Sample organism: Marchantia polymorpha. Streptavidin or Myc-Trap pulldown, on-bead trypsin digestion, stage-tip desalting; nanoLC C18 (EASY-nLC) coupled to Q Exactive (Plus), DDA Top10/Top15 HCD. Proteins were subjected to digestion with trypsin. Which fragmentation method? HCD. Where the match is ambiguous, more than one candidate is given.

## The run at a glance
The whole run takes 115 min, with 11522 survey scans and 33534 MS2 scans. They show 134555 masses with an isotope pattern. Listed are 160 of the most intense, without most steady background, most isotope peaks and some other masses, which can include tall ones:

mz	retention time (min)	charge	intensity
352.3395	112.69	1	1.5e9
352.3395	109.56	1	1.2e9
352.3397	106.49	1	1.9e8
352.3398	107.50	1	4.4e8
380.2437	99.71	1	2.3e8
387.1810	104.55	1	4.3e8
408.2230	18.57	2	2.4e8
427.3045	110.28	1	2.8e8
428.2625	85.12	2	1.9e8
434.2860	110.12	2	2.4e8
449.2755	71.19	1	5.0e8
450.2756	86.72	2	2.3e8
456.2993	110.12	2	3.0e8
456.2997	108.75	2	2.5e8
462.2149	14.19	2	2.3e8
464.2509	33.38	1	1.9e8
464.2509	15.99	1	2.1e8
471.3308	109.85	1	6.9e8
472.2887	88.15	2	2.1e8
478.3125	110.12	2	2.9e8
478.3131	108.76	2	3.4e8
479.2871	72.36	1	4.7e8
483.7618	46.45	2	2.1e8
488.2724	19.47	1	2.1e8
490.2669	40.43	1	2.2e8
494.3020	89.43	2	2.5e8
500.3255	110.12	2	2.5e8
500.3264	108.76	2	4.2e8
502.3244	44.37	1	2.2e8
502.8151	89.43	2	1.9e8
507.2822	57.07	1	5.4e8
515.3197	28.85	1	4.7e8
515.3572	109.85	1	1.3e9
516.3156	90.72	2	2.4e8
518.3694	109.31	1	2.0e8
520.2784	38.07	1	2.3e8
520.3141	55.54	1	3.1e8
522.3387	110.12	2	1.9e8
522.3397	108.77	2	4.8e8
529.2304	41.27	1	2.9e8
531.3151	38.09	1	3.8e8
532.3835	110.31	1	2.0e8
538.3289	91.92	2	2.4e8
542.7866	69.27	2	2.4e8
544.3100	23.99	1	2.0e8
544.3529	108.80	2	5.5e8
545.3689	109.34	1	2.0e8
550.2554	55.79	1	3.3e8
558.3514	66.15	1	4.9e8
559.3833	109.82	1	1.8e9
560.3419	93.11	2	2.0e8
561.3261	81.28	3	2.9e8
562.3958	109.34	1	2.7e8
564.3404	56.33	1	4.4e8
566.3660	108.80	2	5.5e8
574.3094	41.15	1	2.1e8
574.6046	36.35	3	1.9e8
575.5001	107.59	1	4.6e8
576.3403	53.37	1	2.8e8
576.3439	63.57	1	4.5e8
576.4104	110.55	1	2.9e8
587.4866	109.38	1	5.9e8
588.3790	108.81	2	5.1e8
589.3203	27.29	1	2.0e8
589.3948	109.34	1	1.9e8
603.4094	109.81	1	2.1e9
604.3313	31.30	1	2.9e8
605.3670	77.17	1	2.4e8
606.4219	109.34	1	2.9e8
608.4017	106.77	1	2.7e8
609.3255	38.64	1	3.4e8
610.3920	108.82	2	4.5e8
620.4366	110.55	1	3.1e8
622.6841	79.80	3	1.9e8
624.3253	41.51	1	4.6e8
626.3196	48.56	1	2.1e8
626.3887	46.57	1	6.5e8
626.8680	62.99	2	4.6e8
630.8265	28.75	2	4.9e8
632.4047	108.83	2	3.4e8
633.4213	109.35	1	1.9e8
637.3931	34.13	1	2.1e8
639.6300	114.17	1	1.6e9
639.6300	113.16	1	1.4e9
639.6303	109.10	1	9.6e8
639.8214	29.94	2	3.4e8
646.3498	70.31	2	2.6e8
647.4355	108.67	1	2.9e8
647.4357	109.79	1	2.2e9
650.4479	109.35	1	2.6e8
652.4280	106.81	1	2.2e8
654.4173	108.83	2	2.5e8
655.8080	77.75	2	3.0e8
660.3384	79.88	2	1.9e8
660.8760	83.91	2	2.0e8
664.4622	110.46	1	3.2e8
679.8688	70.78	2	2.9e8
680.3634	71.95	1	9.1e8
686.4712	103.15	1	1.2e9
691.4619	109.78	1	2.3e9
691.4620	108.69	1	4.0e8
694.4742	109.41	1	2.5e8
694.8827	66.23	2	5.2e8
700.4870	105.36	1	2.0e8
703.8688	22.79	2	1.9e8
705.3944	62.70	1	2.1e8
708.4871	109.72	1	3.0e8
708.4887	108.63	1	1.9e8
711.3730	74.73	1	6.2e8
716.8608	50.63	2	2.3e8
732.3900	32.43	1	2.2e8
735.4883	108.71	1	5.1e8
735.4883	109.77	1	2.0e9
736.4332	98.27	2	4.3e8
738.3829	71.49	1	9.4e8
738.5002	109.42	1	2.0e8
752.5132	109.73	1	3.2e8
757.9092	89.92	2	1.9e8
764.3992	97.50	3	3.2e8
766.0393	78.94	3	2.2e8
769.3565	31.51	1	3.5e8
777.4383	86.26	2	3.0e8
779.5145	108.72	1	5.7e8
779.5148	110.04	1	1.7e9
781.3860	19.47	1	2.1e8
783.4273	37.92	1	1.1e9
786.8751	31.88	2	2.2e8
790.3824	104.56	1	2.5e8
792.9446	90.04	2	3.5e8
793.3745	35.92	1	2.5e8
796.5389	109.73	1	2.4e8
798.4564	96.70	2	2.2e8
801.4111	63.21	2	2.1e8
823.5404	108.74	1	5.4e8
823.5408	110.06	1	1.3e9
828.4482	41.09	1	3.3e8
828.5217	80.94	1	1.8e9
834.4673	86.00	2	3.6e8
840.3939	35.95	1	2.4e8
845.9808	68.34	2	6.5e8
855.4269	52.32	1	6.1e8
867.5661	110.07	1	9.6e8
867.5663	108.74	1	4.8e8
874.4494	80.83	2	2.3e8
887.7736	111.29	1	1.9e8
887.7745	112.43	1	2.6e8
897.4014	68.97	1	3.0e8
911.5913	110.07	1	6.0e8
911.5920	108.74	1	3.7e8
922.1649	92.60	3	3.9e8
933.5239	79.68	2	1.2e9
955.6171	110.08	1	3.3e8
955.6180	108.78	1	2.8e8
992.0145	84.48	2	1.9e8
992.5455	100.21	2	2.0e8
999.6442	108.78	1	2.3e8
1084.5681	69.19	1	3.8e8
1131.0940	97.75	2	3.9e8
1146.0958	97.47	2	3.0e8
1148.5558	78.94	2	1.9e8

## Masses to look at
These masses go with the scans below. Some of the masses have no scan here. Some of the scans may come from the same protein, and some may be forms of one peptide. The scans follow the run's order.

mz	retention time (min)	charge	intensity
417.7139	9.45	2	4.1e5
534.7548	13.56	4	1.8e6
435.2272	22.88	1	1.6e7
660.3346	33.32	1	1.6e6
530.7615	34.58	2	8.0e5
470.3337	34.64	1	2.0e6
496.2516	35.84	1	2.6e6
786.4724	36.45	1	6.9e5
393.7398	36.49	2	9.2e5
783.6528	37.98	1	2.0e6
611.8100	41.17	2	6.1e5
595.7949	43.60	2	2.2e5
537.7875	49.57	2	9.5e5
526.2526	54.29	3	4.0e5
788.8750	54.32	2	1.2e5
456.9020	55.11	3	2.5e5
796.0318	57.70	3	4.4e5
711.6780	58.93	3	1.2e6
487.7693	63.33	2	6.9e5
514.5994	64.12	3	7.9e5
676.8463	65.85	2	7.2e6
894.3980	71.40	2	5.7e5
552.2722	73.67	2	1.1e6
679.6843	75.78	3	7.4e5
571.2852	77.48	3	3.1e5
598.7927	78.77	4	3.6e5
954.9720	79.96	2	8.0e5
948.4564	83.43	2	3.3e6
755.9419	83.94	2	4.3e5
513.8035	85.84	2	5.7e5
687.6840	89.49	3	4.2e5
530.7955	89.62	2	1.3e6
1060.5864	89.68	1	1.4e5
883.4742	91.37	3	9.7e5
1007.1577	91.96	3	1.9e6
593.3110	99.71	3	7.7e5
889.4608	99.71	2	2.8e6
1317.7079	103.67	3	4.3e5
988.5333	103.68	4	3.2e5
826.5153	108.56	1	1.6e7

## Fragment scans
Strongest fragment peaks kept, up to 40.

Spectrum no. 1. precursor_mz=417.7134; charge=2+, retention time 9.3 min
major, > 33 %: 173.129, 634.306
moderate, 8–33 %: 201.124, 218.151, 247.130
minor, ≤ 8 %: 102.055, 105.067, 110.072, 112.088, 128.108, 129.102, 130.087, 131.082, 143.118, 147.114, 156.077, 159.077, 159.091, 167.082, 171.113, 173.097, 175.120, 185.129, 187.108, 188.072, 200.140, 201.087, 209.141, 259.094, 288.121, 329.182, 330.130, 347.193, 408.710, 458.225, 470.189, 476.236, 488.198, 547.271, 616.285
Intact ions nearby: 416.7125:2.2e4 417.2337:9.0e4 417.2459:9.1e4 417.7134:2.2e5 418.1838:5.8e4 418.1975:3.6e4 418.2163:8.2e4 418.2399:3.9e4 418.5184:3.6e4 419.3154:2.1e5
Ranking:
1) SISAEEAK - 99%
Protein: 40S ribosomal protein S4 (AXG93_2167s1280, A0A176W437)
Marked peaks:
- y1, 147.11
- y2, 218.15
- y3, 347.19
- y4, 476.24
- y5, 547.27
- y6, 634.31
- b2, 201.12
- y1-H2O, 129.10
- y1-NH3, 130.09
- y2-H2O, 200.14
- y3-H2O, 329.18
- y4-H2O, 458.23
- a2, 173.13
- prec-H2O²⁺, 408.71
- int SA-CO, 131.08
- int SA, 159.08
- int AE, 201.09
- int EE, 259.09
- int SAE, 288.12
- int AEE, 330.13
- immonium E, 102.06

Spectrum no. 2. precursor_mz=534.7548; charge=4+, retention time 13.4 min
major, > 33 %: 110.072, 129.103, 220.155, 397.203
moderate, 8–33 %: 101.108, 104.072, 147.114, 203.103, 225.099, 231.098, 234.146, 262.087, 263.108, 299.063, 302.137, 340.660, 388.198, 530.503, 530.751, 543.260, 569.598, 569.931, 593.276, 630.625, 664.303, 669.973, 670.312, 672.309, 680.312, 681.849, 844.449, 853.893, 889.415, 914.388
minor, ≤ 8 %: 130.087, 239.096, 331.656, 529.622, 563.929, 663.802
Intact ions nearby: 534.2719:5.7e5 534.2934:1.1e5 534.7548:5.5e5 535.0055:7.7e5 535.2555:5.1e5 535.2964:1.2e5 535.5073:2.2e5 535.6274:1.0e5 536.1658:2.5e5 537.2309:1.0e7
Ranking:
1) KTEAPATREDEDIHDGHSK - 90%
Protein: Rhodanese domain-containing protein (AXG93_2053s1050, A0A176VR13)
Marked peaks:
- y1, 147.11
- y2, 234.15
- y5, 543.26
- y6, 680.31
- y6²⁺, 340.66
- y7²⁺, 397.20
- y15²⁺, 853.89
- y15³⁺, 569.60
- y16²⁺, 889.42
- y16³⁺, 593.28
- y18³⁺, 669.97
- b12²⁺, 672.31
- y1-H2O, 129.10
- y1-NH3, 130.09
- y6-H2O²⁺, 331.66
- y7-H2O²⁺, 388.20
- b12-NH3²⁺, 663.80
- a1, 101.11
- prec-NH3⁴⁺, 530.50
- int TE-CO, 203.10
- int HS, 225.10
- int TE, 231.10
- int TEA, 302.14
- immonium H, 110.07
- prec-NH3⁴⁺+i, 530.75
- y15³⁺+i, 569.93
- y18³⁺+i, 670.31

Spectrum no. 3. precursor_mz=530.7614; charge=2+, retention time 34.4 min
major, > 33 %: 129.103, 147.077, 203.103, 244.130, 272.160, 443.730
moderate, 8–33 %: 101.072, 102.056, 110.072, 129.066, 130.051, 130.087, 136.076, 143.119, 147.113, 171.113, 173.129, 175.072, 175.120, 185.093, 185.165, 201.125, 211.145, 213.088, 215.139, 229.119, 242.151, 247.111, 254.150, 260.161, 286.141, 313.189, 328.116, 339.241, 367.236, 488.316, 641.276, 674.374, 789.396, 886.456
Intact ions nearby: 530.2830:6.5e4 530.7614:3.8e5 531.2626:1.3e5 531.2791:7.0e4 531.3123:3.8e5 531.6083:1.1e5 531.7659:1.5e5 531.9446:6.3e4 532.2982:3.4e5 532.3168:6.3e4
Ranking:
1) SSPDDLEAVK - 90%
Protein: 2-isopropylmalate synthase (AXG93_1200s1730, A0A176WL07)
Marked peaks:
- y1, 147.11
- y6, 674.37
- y7, 789.40
- y8, 886.46
- y8²⁺, 443.73
- b2, 175.07
- y1-H2O, 129.10
- y1-NH3, 130.09
- a2, 147.08
- a3, 244.13
- int PDD, 328.12
- int PDDLEA, 641.28
- immonium E, 102.06

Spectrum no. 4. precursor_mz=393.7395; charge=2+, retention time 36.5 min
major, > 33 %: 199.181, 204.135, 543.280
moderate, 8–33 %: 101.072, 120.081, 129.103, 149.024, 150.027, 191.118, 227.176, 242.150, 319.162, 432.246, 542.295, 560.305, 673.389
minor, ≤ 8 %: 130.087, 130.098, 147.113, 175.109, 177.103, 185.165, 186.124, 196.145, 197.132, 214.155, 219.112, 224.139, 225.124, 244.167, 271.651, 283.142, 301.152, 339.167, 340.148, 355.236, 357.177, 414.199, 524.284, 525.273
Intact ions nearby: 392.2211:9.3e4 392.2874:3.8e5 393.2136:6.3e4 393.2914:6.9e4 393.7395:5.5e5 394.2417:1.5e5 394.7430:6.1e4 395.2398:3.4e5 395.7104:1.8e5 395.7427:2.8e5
Ranking:
1) LIQIDGK - 99%
Protein: 40S ribosomal protein S4 (AXG93_2167s1280, A0A176W437)
Marked peaks:
- y1, 147.11
- y2, 204.14
- y3, 319.16
- y4, 432.25
- y5, 560.31
- y6, 673.39
- b2, 227.18
- b3, 355.24
- y1-H2O, 129.10
- y1-NH3, 130.09
- y2-H2O, 186.12
- y3-H2O, 301.15
- y5-H2O, 542.30
- y5-NH3, 543.28
- y5-H2O²⁺, 271.65
- a2, 199.18
- int IQ-CO, 214.16
- int IQ, 242.15
- int QID, 357.18
- int QIDG, 414.20
- immonium Q, 101.07

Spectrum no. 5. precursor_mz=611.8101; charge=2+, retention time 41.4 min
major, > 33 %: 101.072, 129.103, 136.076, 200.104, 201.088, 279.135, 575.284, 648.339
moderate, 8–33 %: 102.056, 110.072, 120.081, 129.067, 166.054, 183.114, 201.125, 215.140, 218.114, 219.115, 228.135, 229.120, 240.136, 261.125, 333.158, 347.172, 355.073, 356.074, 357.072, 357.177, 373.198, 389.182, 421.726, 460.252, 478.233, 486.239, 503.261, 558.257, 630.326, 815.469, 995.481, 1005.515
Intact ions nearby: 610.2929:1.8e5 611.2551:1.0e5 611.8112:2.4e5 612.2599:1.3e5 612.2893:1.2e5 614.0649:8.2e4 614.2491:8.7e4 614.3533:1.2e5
Ranking:
1) GAVEKYPPYQA - 99%
Protein: V-type proton ATPase subunit (AXG93_2834s1090, A0A176WF55)
Marked peaks:
- y2, 218.11
- y4, 478.23
- y5, 575.28
- y8, 995.48
- b2, 129.07
- b3, 228.14
- b4, 357.18
- b6, 648.34
- b7²⁺, 373.20
- b8²⁺, 421.73
- b9, 1005.52
- b9²⁺, 503.26
- y2-H2O, 200.10
- y2-NH3, 201.09
- y5-NH3, 558.26
- b6-H2O, 630.33
- a2, 101.07
- int VE-CO, 201.13
- int VE, 229.12
- int YP, 261.13
- int PYQ, 389.18
- int PPYQ, 486.24
- immonium E, 102.06
- immonium Y, 136.08

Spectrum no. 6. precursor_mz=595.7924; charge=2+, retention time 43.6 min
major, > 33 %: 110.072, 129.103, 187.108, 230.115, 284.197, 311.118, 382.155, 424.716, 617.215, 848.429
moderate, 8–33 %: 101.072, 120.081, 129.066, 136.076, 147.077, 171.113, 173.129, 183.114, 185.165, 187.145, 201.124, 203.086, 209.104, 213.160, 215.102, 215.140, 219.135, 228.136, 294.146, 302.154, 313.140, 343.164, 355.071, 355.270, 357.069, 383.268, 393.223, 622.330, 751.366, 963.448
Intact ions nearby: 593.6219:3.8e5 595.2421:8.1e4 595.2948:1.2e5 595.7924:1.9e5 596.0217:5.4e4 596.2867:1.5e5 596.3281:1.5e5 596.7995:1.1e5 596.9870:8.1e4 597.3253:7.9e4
Ranking:
1) GAVDPETQAFR - 99%
Protein: Rhodanese domain-containing protein (AXG93_2053s1050, A0A176VR13)
Marked peaks:
- y3, 393.22
- y5, 622.33
- y6, 751.37
- y7, 848.43
- y7²⁺, 424.72
- y8, 963.45
- b2, 129.07
- b3, 228.14
- b4, 343.16
- a2, 101.07
- immonium F, 120.08

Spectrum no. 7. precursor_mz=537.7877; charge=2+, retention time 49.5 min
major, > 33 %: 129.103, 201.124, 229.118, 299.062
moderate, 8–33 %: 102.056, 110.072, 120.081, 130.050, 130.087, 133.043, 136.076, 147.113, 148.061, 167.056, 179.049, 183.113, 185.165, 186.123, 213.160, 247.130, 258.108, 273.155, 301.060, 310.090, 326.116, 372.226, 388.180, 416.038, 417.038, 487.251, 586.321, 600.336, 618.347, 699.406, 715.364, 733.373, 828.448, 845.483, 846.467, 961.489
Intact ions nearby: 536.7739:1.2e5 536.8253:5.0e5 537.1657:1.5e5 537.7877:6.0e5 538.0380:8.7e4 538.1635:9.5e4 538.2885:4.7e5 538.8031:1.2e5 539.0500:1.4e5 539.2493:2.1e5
Ranking:
1) IDIDSGKVVE - 99%
Protein: 40S ribosomal protein S4 (AXG93_2167s1280, A0A176W437)
Marked peaks:
- y1, 148.06
- y2, 247.13
- y6, 618.35
- y7, 733.37
- y9, 961.49
- b2, 229.12
- b8, 828.45
- y1-H2O, 130.05
- y6-H2O, 600.34
- y7-H2O, 715.36
- a2, 201.12
- int SGK, 273.16
- int SGKV, 372.23
- immonium E, 102.06

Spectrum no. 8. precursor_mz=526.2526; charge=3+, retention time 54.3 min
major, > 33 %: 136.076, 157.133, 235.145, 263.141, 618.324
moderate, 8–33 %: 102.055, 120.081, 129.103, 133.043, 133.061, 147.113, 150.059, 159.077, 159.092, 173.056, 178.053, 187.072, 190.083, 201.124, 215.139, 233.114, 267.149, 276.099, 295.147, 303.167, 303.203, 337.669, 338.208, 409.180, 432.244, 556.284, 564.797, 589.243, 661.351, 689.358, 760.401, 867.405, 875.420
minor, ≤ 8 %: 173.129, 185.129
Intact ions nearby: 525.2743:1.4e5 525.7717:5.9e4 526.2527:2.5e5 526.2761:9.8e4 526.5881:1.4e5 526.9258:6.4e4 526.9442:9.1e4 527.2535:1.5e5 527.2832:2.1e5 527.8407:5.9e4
Ranking:
1) C(cam)NKADIDAAWEGVK - 99%
Protein: 2-isopropylmalate synthase (AXG93_1200s1730, A0A176WL07)
Marked peaks:
- y1, 147.11
- y3, 303.20
- y4, 432.24
- y5, 618.32
- y6, 689.36
- y7, 760.40
- y8, 875.42
- b5, 589.24
- b7²⁺, 409.18
- y1-H2O, 129.10
- a1, 133.04
- immonium E, 102.06
- immonium W, 159.09

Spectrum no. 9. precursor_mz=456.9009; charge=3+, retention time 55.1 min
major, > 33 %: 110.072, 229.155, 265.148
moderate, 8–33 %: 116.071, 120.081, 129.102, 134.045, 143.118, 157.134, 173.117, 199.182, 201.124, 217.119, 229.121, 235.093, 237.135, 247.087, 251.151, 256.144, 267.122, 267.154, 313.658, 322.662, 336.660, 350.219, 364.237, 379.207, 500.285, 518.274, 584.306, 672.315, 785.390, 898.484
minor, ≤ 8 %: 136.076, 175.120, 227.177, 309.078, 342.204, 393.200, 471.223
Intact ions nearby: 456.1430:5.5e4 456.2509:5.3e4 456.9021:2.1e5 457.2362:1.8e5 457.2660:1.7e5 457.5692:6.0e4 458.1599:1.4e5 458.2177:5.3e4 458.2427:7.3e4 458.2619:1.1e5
Ranking:
1) HKGSFDIIHVTD - 99%
Protein: 40S ribosomal protein S4 (AXG93_2167s1280, A0A176W437)
Marked peaks:
- y1, 134.05
- y2, 235.09
- y4, 471.22
- y5, 584.31
- b6, 672.32
- b6²⁺, 336.66
- b7, 785.39
- b7²⁺, 393.20
- b8, 898.48
- b9²⁺, 518.27
- int DII, 342.20
- int IHV, 350.22
- int IIH, 364.24
- immonium H, 110.07
- immonium F, 120.08

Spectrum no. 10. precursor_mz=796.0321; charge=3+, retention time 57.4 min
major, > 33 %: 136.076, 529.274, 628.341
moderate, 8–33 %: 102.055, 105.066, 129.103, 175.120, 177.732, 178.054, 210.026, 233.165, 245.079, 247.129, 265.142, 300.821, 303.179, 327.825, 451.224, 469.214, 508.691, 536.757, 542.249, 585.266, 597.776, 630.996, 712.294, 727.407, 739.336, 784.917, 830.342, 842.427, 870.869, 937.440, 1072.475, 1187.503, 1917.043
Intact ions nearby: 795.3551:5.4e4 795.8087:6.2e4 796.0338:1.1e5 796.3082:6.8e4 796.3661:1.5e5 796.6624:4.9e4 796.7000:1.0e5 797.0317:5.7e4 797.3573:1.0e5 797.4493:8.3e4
Ranking:
1) SPEDRGPPTYVDDDDVVPEQR - 99%
Protein: NAC domain-containing protein (AXG93_4548s1290, A0A176WA41)
Marked peaks:
- y1, 175.12
- y2, 303.18
- y4, 529.27
- y4²⁺, 265.14
- y5, 628.34
- y6, 727.41
- y7, 842.43
- y9, 1072.48
- y9²⁺, 536.76
- y10, 1187.50
- b5, 585.27
- b7, 739.34
- b9, 937.44
- b9²⁺, 469.21
- b15²⁺, 830.34
- b10-NH3²⁺, 542.25
- b16-H2O²⁺, 870.87
- int ED, 245.08
- immonium E, 102.06
- immonium Y, 136.08

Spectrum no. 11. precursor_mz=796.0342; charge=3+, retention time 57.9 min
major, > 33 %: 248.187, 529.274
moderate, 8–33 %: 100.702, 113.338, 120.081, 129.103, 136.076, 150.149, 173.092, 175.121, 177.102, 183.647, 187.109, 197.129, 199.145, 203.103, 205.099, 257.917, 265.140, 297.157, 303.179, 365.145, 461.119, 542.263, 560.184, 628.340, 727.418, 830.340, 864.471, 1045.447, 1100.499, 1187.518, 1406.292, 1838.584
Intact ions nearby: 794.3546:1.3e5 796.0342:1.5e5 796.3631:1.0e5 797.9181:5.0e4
The same precursor as scan 10. The peaks in common include that scan's b15²⁺, y1, y2, y4, y4²⁺, y5, y6 and y10.
Ranking:
1) SPEDRGPPTYVDDDDVVPEQR - 90%
Protein: NAC domain-containing protein (AXG93_4548s1290, A0A176WA41)
Marked peaks:
- y1, 175.12
- y2, 303.18
- y4, 529.27
- y4²⁺, 265.14
- y5, 628.34
- y6, 727.42
- y10, 1187.52
- b10, 1100.50
- b15²⁺, 830.34
- int VP, 197.13
- int VV, 199.15
- int DDDD, 461.12
- immonium Y, 136.08

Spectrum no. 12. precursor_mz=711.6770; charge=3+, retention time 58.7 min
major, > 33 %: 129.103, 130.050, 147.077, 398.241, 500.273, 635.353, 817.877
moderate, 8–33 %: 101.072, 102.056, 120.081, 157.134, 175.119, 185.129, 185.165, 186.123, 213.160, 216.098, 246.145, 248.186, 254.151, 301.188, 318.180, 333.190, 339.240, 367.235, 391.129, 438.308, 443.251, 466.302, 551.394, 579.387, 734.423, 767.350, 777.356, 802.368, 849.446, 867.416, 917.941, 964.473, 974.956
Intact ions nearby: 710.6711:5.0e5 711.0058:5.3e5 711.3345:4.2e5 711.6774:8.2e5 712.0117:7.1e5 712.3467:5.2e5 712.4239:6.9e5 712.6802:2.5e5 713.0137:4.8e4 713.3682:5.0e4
Ranking:
1) LANTVTMSELRDPQEDSAR - 90%
Protein: quinol--cytochrome-c reductase (AXG93_3384s1450, A0A176WGF2)
Marked peaks:
- y1, 175.12
- y3, 333.19
- y7, 802.37
- y13²⁺, 767.35
- y14²⁺, 817.88
- y15²⁺, 867.42
- y16²⁺, 917.94
- y17²⁺, 974.96
- b2, 185.13
- y4-NH3²⁺, 216.10
- a2, 157.13
- immonium Q, 101.07
- immonium E, 102.06

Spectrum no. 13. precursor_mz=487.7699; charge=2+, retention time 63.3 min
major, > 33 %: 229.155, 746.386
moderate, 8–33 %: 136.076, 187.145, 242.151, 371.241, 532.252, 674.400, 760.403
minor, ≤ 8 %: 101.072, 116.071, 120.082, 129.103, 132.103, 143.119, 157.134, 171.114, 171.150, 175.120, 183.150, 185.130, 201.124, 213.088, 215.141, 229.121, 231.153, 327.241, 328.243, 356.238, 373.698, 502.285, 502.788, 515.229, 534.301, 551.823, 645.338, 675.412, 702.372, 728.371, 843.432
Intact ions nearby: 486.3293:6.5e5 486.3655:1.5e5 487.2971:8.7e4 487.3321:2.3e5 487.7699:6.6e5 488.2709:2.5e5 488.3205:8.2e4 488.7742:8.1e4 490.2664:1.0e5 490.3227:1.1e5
Ranking:
1) TIRYPDPL - 95%
Protein: 40S ribosomal protein S4 (AXG93_2167s1280, A0A176W437)
Marked peaks:
- y1, 132.10
- y2, 229.16
- y6, 760.40
- b2, 215.14
- b3, 371.24
- b4, 534.30
- b6, 746.39
- b6²⁺, 373.70
- b7, 843.43
- b6-H2O, 728.37
- a2, 187.15
- int PD, 213.09
- int RYPD, 532.25
- immonium Y, 136.08

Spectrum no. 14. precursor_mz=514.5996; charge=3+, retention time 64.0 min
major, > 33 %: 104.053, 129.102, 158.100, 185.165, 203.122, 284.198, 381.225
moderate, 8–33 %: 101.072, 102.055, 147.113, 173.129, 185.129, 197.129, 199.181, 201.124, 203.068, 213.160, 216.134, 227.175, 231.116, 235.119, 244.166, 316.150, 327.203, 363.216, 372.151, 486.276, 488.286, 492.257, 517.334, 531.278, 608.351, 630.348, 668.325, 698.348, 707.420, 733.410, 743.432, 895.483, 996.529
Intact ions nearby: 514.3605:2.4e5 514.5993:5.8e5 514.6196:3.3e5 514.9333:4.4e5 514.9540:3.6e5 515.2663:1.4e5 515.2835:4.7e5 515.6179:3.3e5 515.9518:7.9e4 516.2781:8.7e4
Ranking:
1) MVSDLTGMVVQPHK - 99%
Protein: 2-isopropylmalate synthase (AXG93_1200s1730, A0A176WL07)
Marked peaks:
- y1, 147.11
- y3, 381.23
- y5, 608.35
- y6, 707.42
- y8, 895.48
- y9, 996.53
- b2, 231.12
- b13²⁺, 698.35
- y1-H2O, 129.10
- y3-H2O, 363.22
- y4-NH3, 492.26
- a2, 203.12
- int SDL, 316.15
- int VVQ, 327.20
- immonium Q, 101.07
- immonium M, 104.05

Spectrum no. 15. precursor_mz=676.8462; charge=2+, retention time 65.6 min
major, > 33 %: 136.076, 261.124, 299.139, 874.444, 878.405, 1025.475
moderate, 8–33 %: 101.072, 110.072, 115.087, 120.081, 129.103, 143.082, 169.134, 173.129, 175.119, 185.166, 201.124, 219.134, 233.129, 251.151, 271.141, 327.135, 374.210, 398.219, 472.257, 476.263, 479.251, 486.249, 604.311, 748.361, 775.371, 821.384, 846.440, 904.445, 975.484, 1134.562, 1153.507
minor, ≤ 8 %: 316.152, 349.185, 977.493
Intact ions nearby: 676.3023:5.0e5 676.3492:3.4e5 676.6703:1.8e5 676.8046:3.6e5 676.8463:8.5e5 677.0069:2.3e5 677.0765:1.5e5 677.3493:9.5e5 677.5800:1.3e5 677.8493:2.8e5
Ranking:
1) AAQFGDKGVPYIS - 99%
Protein: 40S ribosomal protein S4 (AXG93_2167s1280, A0A176W437)
Marked peaks:
- y2, 219.13
- y4, 479.25
- b2, 143.08
- b3, 271.14
- b8, 775.37
- b9, 874.44
- b10²⁺, 486.25
- b11, 1134.56
- y2-H2O, 201.12
- a2, 115.09
- int PYI, 374.21
- immonium Q, 101.07
- immonium F, 120.08
- immonium Y, 136.08

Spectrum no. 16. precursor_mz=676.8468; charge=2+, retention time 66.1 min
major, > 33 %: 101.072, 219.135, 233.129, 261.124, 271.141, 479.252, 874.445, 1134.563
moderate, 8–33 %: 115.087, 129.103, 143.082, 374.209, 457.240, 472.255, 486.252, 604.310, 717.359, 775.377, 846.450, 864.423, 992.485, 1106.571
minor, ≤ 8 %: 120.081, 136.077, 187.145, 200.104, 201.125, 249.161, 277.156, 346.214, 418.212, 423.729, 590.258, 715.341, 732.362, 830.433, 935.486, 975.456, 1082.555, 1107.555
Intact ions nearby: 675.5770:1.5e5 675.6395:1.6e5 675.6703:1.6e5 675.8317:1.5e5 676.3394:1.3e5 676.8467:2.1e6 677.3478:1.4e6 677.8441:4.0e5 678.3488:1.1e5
The same precursor as scan 15. Recurring here: scan 15's b2, b3, b8, b9, b10²⁺, b11, y2 and y4.
Ranking:
1) AAQFGDKGVPYIS - 99%
Protein: 40S ribosomal protein S4 (AXG93_2167s1280, A0A176W437)
Marked peaks:
- y2, 219.14
- y4, 479.25
- y9, 935.49
- y10, 1082.56
- b2, 143.08
- b3, 271.14
- b4, 418.21
- b6, 590.26
- b8, 775.38
- b9, 874.45
- b10²⁺, 486.25
- b11, 1134.56
- y2-H2O, 201.13
- a2, 115.09
- a9, 846.45
- a11, 1106.57
- int AQ, 200.10
- int PY-CO, 233.13
- int YI-CO, 249.16
- int PY, 261.12
- int YI, 277.16
- int PYI, 374.21
- immonium Q, 101.07
- immonium F, 120.08
- immonium Y, 136.08

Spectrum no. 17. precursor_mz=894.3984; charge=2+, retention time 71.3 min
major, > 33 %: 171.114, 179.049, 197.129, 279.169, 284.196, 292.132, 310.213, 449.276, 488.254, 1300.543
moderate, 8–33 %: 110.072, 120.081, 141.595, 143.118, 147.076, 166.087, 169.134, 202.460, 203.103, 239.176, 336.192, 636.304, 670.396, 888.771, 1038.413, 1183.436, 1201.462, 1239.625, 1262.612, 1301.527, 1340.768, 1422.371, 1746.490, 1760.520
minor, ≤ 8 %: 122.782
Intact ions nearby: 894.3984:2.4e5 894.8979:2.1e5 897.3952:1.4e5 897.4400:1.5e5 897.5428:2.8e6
Ranking:
1) EVGNHVDDDGYVPVIC(cam) - 90%
Protein: 2-isopropylmalate synthase (AXG93_1200s1730, A0A176WL07)
Marked peaks:
- y1, 179.05
- y2, 292.13
- y4, 488.25
- b6, 636.30
- b10, 1038.41
- b12, 1300.54
- int PVI, 310.21
- immonium H, 110.07

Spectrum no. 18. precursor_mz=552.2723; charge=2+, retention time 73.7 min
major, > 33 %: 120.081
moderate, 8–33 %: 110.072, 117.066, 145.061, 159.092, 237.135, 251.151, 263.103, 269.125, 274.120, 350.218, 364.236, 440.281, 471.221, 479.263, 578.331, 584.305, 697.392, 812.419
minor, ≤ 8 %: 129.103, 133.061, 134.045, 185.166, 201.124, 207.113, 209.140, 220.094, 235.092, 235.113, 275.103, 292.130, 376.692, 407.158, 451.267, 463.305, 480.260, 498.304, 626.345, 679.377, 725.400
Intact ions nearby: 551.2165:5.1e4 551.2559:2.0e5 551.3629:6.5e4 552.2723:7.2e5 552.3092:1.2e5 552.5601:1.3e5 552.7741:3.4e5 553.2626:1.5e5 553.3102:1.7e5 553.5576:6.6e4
Relative to scan 9, this peptide measures about 265.15 Da lighter. The peaks in common include scan 9's y1, y2, y4 and y5. Moved by the same mass: that scan's b6 to 407.16 (b4 here).
Ranking:
1) GSFDIIHVTD - 99%
Protein: 40S ribosomal protein S4 (AXG93_2167s1280, A0A176W437)
Marked peaks:
- y1, 134.05
- y2, 235.09
- y4, 471.22
- y5, 584.31
- y6, 697.39
- y7, 812.42
- b2, 145.06
- b3, 292.13
- b4, 407.16
- y6-H2O, 679.38
- b3-H2O, 274.12
- b7-H2O²⁺, 376.69
- a2, 117.07
- int VT, 201.12
- int HV-CO, 209.14
- int HV, 237.14
- int IH, 251.15
- int FD, 263.10
- int IHV, 350.22
- int IIH, 364.24
- int IHVT, 451.27
- int IIHV, 463.31
- int DIIH, 479.26
- immonium H, 110.07
- immonium F, 120.08

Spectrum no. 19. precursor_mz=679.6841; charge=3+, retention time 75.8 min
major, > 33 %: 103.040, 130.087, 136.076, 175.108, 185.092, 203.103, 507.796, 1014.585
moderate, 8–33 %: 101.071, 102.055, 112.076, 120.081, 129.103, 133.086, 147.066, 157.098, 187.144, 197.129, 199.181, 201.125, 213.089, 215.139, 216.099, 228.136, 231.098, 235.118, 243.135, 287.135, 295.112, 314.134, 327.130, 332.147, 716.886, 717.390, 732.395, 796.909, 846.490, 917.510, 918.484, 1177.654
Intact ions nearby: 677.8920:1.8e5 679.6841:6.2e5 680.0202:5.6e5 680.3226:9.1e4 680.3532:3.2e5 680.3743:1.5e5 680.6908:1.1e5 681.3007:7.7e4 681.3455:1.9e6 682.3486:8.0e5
Ranking:
1) TTELETNAYPALDELTKK - 90%
Protein: Magnesium transporter (AXG93_3241s1010, A0A176W7X8)
Marked peaks:
- y7, 846.49
- y9, 1014.59
- y9²⁺, 507.80
- y10, 1177.65
- y13²⁺, 732.40
- y14²⁺, 796.91
- b2, 203.10
- b3, 332.15
- y1-H2O, 129.10
- y1-NH3, 130.09
- b2-H2O, 185.09
- b3-H2O, 314.13
- a2, 175.11
- int LT-CO, 187.14
- int LT-H2O, 197.13
- int TE-H2O, 213.09
- int LT, 215.14
- int TN, 216.10
- int TE, 231.10
- int EL, 243.14
- int TNA, 287.14
- immonium E, 102.06
- immonium Y, 136.08

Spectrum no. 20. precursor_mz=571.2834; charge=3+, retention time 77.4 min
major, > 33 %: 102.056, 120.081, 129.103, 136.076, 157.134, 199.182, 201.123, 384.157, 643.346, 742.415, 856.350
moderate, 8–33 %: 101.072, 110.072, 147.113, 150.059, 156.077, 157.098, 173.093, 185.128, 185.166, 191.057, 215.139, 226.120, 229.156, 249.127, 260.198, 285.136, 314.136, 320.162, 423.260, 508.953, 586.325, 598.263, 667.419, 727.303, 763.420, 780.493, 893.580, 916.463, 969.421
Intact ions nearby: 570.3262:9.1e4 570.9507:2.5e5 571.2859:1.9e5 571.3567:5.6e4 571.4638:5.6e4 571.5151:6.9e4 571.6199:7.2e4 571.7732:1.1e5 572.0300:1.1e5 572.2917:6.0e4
Ranking:
1) FHPTDEELVGYYLK isolated at M+1 - 99%
Protein: NAC domain-containing protein (AXG93_4548s1290, A0A176WA41)
Marked peaks:
- y1, 147.11
- y2, 260.20
- y3, 423.26
- y4, 586.33
- y5, 643.35
- y6, 742.42
- b2, 285.14
- b5, 598.26
- b6, 727.30
- b7, 856.35
- y1-H2O, 129.10
- int VG, 157.10
- int PTD, 314.14
- int VGY, 320.16
- int GYY, 384.16
- immonium E, 102.06
- immonium H, 110.07
- immonium F, 120.08
- immonium Y, 136.08

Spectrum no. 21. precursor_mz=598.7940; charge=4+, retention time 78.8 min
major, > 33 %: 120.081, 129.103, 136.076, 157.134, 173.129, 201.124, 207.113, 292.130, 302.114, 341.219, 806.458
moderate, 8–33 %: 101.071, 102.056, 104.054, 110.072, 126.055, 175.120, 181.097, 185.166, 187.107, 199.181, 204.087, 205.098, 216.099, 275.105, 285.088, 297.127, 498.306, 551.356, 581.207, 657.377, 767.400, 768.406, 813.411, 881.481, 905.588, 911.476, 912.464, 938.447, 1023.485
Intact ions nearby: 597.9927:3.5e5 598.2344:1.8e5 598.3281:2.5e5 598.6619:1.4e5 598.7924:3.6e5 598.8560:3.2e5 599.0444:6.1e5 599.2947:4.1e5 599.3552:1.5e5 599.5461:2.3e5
Ranking:
1) LSFGESQMLDKAFYEEDVKR - 60%
Protein: V-type proton ATPase subunit (AXG93_2834s1090, A0A176WF55), if the peptide is right
Marked peaks:
- y1, 175.12
- y7, 938.45
- b2, 201.12
- y13-H2O²⁺, 813.41
- a2, 173.13
- int SFG, 292.13
- immonium Q, 101.07
- immonium E, 102.06
- immonium M, 104.05
- immonium F, 120.08
- immonium Y, 136.08

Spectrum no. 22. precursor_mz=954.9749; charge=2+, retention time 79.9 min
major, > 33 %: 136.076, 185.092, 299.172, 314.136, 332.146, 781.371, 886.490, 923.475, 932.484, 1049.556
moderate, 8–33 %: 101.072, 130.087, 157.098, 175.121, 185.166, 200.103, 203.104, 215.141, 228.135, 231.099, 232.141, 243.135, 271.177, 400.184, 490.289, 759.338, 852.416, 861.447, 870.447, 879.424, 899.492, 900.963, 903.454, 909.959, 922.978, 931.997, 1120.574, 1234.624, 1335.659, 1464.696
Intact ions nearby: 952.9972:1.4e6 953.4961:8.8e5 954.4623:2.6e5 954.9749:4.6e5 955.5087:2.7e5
Against scan 19, the neutral mass is about 128.10 Da lighter. Recurring here: scan 19's b2 and b3. Moved by the same mass: that scan's y9 to 886.49 (y8 here), y10 to 1049.56 (y9 here).
Ranking:
1) TTELETNAYPALDELTK - 99%
Protein: Magnesium transporter (AXG93_3241s1010, A0A176W7X8)
Marked peaks:
- y4, 490.29
- y8, 886.49
- y9, 1049.56
- y10, 1120.57
- y11, 1234.62
- y12, 1335.66
- y13, 1464.70
- b2, 203.10
- b3, 332.15
- y1-NH3, 130.09
- b2-H2O, 185.09
- b3-H2O, 314.14
- immonium Y, 136.08

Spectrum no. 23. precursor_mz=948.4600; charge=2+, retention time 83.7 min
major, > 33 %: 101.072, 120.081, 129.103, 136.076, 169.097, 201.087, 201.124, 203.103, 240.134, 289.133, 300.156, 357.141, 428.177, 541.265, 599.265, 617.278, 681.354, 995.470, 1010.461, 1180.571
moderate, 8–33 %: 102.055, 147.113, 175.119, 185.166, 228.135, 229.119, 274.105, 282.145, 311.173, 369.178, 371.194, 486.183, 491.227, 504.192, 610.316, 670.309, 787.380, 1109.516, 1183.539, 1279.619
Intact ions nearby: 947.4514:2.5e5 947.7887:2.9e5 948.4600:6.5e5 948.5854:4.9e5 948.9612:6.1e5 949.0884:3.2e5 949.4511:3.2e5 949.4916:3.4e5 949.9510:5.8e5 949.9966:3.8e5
Ranking:
1) SDAETLVAVSDLGFC(cam)KPS - 90%
Protein: Rhodanese domain-containing protein (AXG93_2053s1050, A0A176VR13)
Marked peaks:
- y2, 203.10
- y4, 491.23
- y9, 1010.46
- y10, 1109.52
- y11, 1180.57
- y12, 1279.62
- b3, 274.11
- b5, 504.19
- b6, 617.28
- b8, 787.38
- b5-H2O, 486.18
- b6-H2O, 599.27
- immonium E, 102.06
- immonium F, 120.08

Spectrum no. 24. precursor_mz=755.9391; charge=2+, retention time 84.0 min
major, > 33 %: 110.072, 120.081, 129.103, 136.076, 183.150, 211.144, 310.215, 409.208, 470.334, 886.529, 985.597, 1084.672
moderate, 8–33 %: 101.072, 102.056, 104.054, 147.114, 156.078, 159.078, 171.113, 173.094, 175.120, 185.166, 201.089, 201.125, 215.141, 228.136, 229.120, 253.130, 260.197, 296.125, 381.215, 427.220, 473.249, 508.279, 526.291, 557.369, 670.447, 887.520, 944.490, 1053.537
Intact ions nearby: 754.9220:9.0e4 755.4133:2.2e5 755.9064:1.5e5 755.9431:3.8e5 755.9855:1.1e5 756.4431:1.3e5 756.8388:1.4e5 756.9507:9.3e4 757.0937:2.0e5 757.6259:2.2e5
Ranking:
1) ESPIVVESISPLIK - 99%
Protein: C2 domain-containing protein (AXG93_1921s1210, A0A176WMR2)
Marked peaks:
- y1, 147.11
- y2, 260.20
- y4, 470.33
- y5, 557.37
- y6, 670.45
- y8, 886.53
- y9, 985.60
- y10, 1084.67
- b4, 427.22
- b5, 526.29
- y1-H2O, 129.10
- b3-H2O, 296.13
- b4-H2O, 409.21
- b5-H2O, 508.28
- a1, 102.06
- int PI-CO, 183.15
- int SI, 201.13
- int PI, 211.14
- int VE, 229.12
- int PIV, 310.22

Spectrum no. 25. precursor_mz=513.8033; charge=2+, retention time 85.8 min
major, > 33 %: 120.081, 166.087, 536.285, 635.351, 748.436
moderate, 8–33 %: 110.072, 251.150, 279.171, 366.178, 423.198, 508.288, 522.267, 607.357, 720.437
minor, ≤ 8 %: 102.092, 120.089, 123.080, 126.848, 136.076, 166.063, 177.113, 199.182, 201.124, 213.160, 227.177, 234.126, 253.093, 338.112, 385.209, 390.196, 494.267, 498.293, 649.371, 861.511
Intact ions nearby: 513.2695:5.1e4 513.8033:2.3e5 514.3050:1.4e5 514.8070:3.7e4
Ranking:
1) IHDGIVIIF - 99%
Protein: a variant or close relative of V-type proton ATPase subunit (AXG93_2834s1090, A0A176WF55)
Marked peaks:
- y1, 166.09
- y2, 279.17
- b2, 251.15
- b3, 366.18
- b4, 423.20
- b5, 536.29
- b6, 635.35
- b7, 748.44
- b8, 861.51
- a5, 508.29
- a6, 607.36
- a7, 720.44
- int II-CO, 199.18
- int IV, 213.16
- int II, 227.18
- int HD, 253.09
- int DGIV, 385.21
- immonium H, 110.07
- immonium F, 120.08

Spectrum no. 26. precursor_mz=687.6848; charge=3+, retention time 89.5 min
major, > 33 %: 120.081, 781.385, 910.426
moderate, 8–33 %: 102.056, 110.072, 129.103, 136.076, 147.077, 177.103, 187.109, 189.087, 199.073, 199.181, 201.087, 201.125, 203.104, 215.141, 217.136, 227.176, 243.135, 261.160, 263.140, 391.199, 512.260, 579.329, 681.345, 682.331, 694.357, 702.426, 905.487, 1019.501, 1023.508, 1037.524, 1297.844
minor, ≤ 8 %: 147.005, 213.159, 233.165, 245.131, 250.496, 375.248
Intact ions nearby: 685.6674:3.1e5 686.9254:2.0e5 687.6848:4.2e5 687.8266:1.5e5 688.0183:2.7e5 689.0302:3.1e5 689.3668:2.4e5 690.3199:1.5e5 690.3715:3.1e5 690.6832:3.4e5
Ranking:
1) ESLDKVFAFLESDERFK isolated at M+1 - 90%
Protein: Rhodanese domain-containing protein (AXG93_2053s1050, A0A176VR13)
Marked peaks:
- y4, 579.33
- y5, 694.36
- y6, 781.39
- y6²⁺, 391.20
- y7, 910.43
- y8, 1023.51
- y8²⁺, 512.26
- b9, 1037.52
- y1-H2O, 129.10
- y3-NH3²⁺, 217.14
- b2-H2O, 199.07
- b9-H2O, 1019.50
- a1, 102.06
- a2, 189.09
- prec-H2O³⁺, 681.35
- int SL, 201.13
- int LE-CO, 215.14
- int FL-CO, 233.17
- int LE, 243.14
- int FL, 261.16
- immonium F, 120.08

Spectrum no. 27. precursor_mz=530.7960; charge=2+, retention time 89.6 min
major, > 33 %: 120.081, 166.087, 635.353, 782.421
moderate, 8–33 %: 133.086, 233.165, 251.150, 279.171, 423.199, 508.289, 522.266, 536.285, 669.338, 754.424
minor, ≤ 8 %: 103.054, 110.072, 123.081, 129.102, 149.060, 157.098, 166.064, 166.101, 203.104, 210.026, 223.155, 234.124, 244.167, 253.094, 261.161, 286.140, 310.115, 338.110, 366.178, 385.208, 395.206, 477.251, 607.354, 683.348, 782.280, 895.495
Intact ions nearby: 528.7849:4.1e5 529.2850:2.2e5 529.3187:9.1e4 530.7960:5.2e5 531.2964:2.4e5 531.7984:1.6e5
Ranking:
1) IHDGIVFIF - 99%
Protein: V-type proton ATPase subunit (AXG93_2834s1090, A0A176WF55)
Marked peaks:
- y1, 166.09
- y2, 279.17
- b2, 251.15
- b3, 366.18
- b4, 423.20
- b5, 536.29
- b6, 635.35
- b7, 782.42
- y2-H2O, 261.16
- a2, 223.16
- a4, 395.21
- a5, 508.29
- a6, 607.35
- a7, 754.42
- int HD, 253.09
- int DGI, 286.14
- int HDG, 310.12
- int DGIV, 385.21
- immonium H, 110.07
- immonium F, 120.08

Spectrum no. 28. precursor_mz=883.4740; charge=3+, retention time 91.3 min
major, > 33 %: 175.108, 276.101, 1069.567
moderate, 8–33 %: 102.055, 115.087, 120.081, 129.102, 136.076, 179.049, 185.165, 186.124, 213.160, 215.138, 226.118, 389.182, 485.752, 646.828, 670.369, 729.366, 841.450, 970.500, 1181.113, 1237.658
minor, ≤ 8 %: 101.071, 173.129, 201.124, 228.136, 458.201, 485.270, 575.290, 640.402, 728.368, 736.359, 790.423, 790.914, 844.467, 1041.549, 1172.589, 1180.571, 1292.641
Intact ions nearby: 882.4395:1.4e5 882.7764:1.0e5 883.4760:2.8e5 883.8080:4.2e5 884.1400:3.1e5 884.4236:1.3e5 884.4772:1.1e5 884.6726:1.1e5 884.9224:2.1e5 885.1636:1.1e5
Ranking:
1) KGPAPYNLEVPQYSFLEEGKLLVG - 90%
Protein: quinol--cytochrome-c reductase (AXG93_3384s1450, A0A176WGF2)
Marked peaks:
- y2, 175.11
- y8, 844.47
- y14²⁺, 790.42
- b2, 186.12
- b7, 728.37
- b8, 841.45
- b9, 970.50
- b9²⁺, 485.75
- b10, 1069.57
- b13²⁺, 729.37
- b21²⁺, 1181.11
- b22²⁺, 1237.66
- b11-NH3²⁺, 575.29
- b21-NH3²⁺, 1172.59
- int LV-CO, 185.17
- int LV, 213.16
- int PQ, 226.12
- int NL, 228.14
- int PQY, 389.18
- immonium Q, 101.07
- immonium E, 102.06
- immonium F, 120.08
- immonium Y, 136.08

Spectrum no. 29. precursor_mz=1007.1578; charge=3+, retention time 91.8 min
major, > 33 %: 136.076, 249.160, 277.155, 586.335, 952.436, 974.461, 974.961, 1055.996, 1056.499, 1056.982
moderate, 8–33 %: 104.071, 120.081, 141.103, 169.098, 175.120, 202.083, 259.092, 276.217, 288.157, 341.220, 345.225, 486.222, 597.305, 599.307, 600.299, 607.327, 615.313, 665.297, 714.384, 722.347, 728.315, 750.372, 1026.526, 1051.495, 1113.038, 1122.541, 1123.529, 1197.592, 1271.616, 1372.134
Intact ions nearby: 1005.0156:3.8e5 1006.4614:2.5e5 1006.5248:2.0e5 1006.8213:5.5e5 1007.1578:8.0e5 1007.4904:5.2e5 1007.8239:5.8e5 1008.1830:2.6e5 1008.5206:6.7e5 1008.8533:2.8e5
Ranking:
1) LYSNFGLLYPYGHEELAVTEDFDAVR isolated at M+1 - 90%
Protein: V-type proton ATPase subunit (AXG93_2834s1090, A0A176WF55)
Marked peaks:
- y1, 175.12
- y3, 345.23
- y5, 607.33
- y6, 722.35
- y8, 952.44
- y9, 1051.50
- y10, 1122.54
- y17²⁺, 974.46
- y18²⁺, 1056.00
- y21²⁺, 1197.59
- b2, 277.16
- b6-NH3, 665.30
- b22-NH3²⁺, 1271.62
- a2, 249.16
- int SN, 202.08
- int EE, 259.09
- immonium F, 120.08
- immonium Y, 136.08
- y17²⁺+i, 974.96
- y18²⁺+i, 1056.50

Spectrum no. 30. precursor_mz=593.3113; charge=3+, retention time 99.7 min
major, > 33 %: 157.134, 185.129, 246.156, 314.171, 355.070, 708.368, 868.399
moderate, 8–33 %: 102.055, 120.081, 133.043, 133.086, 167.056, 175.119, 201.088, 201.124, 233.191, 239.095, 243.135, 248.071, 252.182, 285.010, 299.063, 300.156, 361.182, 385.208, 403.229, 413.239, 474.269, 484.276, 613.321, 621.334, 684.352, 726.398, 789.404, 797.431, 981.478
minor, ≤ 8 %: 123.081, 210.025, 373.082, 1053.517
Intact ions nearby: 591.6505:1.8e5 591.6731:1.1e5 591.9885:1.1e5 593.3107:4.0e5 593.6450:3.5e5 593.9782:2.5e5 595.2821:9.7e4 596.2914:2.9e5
Ranking:
1) ALEVALEAIC(cam)SFLDAR - 99%
Protein: Magnesium transporter (AXG93_3241s1010, A0A176W7X8)
Marked peaks:
- y1, 175.12
- y2, 246.16
- y3, 361.18
- y4, 474.27
- y5, 621.33
- y6, 708.37
- y7, 868.40
- y8, 981.48
- b2, 185.13
- b3, 314.17
- b4, 413.24
- b5, 484.28
- b7, 726.40
- b8, 797.43
- a2, 157.13
- int EA, 201.09
- int LE, 243.14
- int C(cam)S, 248.07
- int EVA, 300.16
- int ALEA, 385.21
- immonium E, 102.06
- immonium F, 120.08
- immonium C(cam), 133.04

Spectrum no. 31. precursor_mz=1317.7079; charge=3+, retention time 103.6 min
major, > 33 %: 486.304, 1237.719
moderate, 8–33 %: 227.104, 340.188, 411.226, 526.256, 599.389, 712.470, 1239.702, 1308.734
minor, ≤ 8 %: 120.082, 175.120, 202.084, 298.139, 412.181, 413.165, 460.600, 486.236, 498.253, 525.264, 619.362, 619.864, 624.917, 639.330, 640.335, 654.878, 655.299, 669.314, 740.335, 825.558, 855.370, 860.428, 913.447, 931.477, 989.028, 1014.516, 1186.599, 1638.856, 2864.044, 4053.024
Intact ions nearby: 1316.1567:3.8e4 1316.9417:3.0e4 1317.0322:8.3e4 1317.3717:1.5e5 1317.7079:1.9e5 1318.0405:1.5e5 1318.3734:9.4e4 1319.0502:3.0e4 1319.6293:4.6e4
Ranking:
1) SSSISVAEVATTALSNLLLDPELAEEAPAEDIILPLTR isolated at M+2 - 85%
Protein: C2 domain-containing protein (AXG93_1921s1210, A0A176WMR2)
Marked peaks:
- y1, 175.12
- y4, 486.30
- y5, 599.39
- y6, 712.47
- y7, 825.56
- y11, 1237.72
- y11²⁺, 619.36
- y12, 1308.73
- y12²⁺, 654.88
- y18²⁺, 989.03
- b9, 860.43
- b10, 931.48
- b10-H2O, 913.45
- b11-H2O, 1014.52
- b13-H2O, 1186.60
- int SN, 202.08
- int PE, 227.10
- int EAP, 298.14
- int PEL, 340.19
- int PELA, 411.23
- int PAED, 413.17
- int PELAEE, 669.31
- y11²⁺+i, 619.86

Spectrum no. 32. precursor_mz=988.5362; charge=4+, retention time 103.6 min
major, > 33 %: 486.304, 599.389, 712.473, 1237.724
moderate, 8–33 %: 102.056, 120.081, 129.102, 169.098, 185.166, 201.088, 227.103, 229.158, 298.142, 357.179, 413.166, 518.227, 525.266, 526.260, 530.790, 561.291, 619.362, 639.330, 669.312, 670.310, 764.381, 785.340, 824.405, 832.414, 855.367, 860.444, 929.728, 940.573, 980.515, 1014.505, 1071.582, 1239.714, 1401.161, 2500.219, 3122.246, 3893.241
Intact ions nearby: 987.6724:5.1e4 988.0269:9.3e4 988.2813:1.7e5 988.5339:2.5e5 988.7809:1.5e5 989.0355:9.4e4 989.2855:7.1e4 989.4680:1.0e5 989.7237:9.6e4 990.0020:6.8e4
Ranking:
1) SSSISVAEVATTALSNLLLDPELAEEAPAEDIILPLTR isolated at M+2 - 55%
Protein: C2 domain-containing protein (AXG93_1921s1210, A0A176WMR2), if the peptide is right
Marked peaks:
- y4, 486.30
- y5, 599.39
- y6, 712.47
- y8, 940.57
- y11, 1237.72
- y11²⁺, 619.36
- b6, 561.29
- b9, 860.44
- y18-NH3²⁺, 980.52
- b4-H2O, 357.18
- b11-H2O, 1014.51
- int AP, 169.10
- int AE, 201.09
- int PE, 227.10
- int EAP, 298.14
- int PAED, 413.17
- int PELAEE, 669.31
- immonium E, 102.06
- int PELAEE+i, 670.31

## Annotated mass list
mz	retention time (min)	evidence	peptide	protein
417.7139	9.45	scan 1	SISAEEAK	40S ribosomal protein S4 (A0A176W437)
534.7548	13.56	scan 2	KTEAPATREDEDIHDGHSK	Rhodanese domain-containing protein (A0A176VR13)
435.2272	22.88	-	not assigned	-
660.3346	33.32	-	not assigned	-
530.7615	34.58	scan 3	SSPDDLEAVK	2-isopropylmalate synthase (A0A176WL07)
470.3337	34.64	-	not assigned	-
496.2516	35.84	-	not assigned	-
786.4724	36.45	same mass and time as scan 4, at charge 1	LIQIDGK	40S ribosomal protein S4 (A0A176W437)
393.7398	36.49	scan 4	LIQIDGK	40S ribosomal protein S4 (A0A176W437)
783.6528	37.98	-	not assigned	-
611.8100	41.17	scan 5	GAVEKYPPYQA	V-type proton ATPase subunit (A0A176WF55)
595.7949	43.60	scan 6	GAVDPETQAFR	Rhodanese domain-containing protein (A0A176VR13)
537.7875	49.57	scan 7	IDIDSGKVVE	40S ribosomal protein S4 (A0A176W437)
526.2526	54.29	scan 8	C(cam)NKADIDAAWEGVK	2-isopropylmalate synthase (A0A176WL07)
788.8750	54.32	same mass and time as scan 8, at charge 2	C(cam)NKADIDAAWEGVK	2-isopropylmalate synthase (A0A176WL07)
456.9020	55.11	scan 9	HKGSFDIIHVTD	40S ribosomal protein S4 (A0A176W437)
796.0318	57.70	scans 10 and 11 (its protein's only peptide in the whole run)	SPEDRGPPTYVDDDDVVPEQR	NAC domain-containing protein (A0A176WA41) (rests on one peptide)
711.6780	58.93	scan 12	LANTVTMSELRDPQEDSAR	quinol--cytochrome-c reductase (A0A176WGF2)
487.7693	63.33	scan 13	TIRYPDPL	40S ribosomal protein S4 (A0A176W437)
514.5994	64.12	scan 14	MVSDLTGMVVQPHK	2-isopropylmalate synthase (A0A176WL07)
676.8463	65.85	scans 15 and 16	AAQFGDKGVPYIS	40S ribosomal protein S4 (A0A176W437)
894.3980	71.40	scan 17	EVGNHVDDDGYVPVIC(cam)	2-isopropylmalate synthase (A0A176WL07)
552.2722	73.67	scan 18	GSFDIIHVTD	40S ribosomal protein S4 (A0A176W437)
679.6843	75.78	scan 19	TTELETNAYPALDELTKK	Magnesium transporter (A0A176W7X8)
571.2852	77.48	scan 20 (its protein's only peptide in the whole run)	FHPTDEELVGYYLK isolated at M+1	NAC domain-containing protein (A0A176WA41) (rests on one peptide)
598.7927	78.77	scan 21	LSFGESQMLDKAFYEEDVKR (uncertain)	V-type proton ATPase subunit (A0A176WF55), if the peptide is right
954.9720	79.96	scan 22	TTELETNAYPALDELTK	Magnesium transporter (A0A176W7X8)
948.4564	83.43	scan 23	SDAETLVAVSDLGFC(cam)KPS	Rhodanese domain-containing protein (A0A176VR13)
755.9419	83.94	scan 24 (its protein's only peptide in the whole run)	ESPIVVESISPLIK	C2 domain-containing protein (A0A176WMR2) (rests on one peptide)
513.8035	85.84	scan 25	IHDGIVIIF	a variant or close relative of V-type proton ATPase subunit (A0A176WF55)
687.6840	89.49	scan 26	ESLDKVFAFLESDERFK isolated at M+1	Rhodanese domain-containing protein (A0A176VR13)
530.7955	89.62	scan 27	IHDGIVFIF	V-type proton ATPase subunit (A0A176WF55)
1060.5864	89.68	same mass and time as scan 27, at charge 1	IHDGIVFIF	V-type proton ATPase subunit (A0A176WF55)
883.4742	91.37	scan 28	KGPAPYNLEVPQYSFLEEGKLLVG	quinol--cytochrome-c reductase (A0A176WGF2)
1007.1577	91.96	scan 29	LYSNFGLLYPYGHEELAVTEDFDAVR isolated at M+1	V-type proton ATPase subunit (A0A176WF55)
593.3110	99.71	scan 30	ALEVALEAIC(cam)SFLDAR	Magnesium transporter (A0A176W7X8)
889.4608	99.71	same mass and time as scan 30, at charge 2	ALEVALEAIC(cam)SFLDAR	Magnesium transporter (A0A176W7X8)
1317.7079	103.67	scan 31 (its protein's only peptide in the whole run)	SSSISVAEVATTALSNLLLDPELAEEAPAEDIILPLTR isolated at M+2	C2 domain-containing protein (A0A176WMR2) (rests on one peptide)
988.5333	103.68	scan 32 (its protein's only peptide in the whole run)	SSSISVAEVATTALSNLLLDPELAEEAPAEDIILPLTR isolated at M+2 (uncertain)	C2 domain-containing protein (A0A176WMR2), if the peptide is right (rests on one peptide)
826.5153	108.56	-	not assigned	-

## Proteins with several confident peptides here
- Scans 1, 4, 7, 9, 13, 15, 16 and 18: 7 peptides of 40S ribosomal protein S4 (AXG93_2167s1280, A0A176W437). These scans cover residues 69-75, 113-120, 128-140, 146-153, 162-171 and 201-212 of its 263 residues.
- Scans 2, 6, 23 and 26: 4 peptides of Rhodanese domain-containing protein (AXG93_2053s1050, A0A176VR13). These scans cover residues 74-91, 143-159, 163-181 and 256-266 of its 460 residues.
- Scans 3, 8, 14 and 17: 4 peptides of 2-isopropylmalate synthase (AXG93_1200s1730, A0A176WL07). These scans cover residues 144-153, 158-173, 178-191 and 377-390 of its 643 residues.
- Scans 5, 25, 27 and 29: 4 peptides of V-type proton ATPase subunit (AXG93_2834s1090, A0A176WF55) or of its close relatives. Scan 21 may belong here too.
- Scans 10, 11 and 20: 2 peptides of NAC domain-containing protein (AXG93_4548s1290, A0A176WA41). These scans cover residues 21-34 and 171-191 of its 664 residues.
- Scans 12 and 28: 2 peptides of quinol--cytochrome-c reductase (AXG93_3384s1450, A0A176WGF2). These scans cover residues 212-230 and 277-300 of its 300 residues.
- Scans 19, 22 and 30: 3 peptides of Magnesium transporter (AXG93_3241s1010, A0A176W7X8). These scans cover residues 234-267 of its 477 residues.
- Scans 24 and 31: 2 peptides of C2 domain-containing protein (AXG93_1921s1210, A0A176WMR2). These scans cover residues 830-843 and 890-927 of its 2294 residues. Scan 32 may belong here too.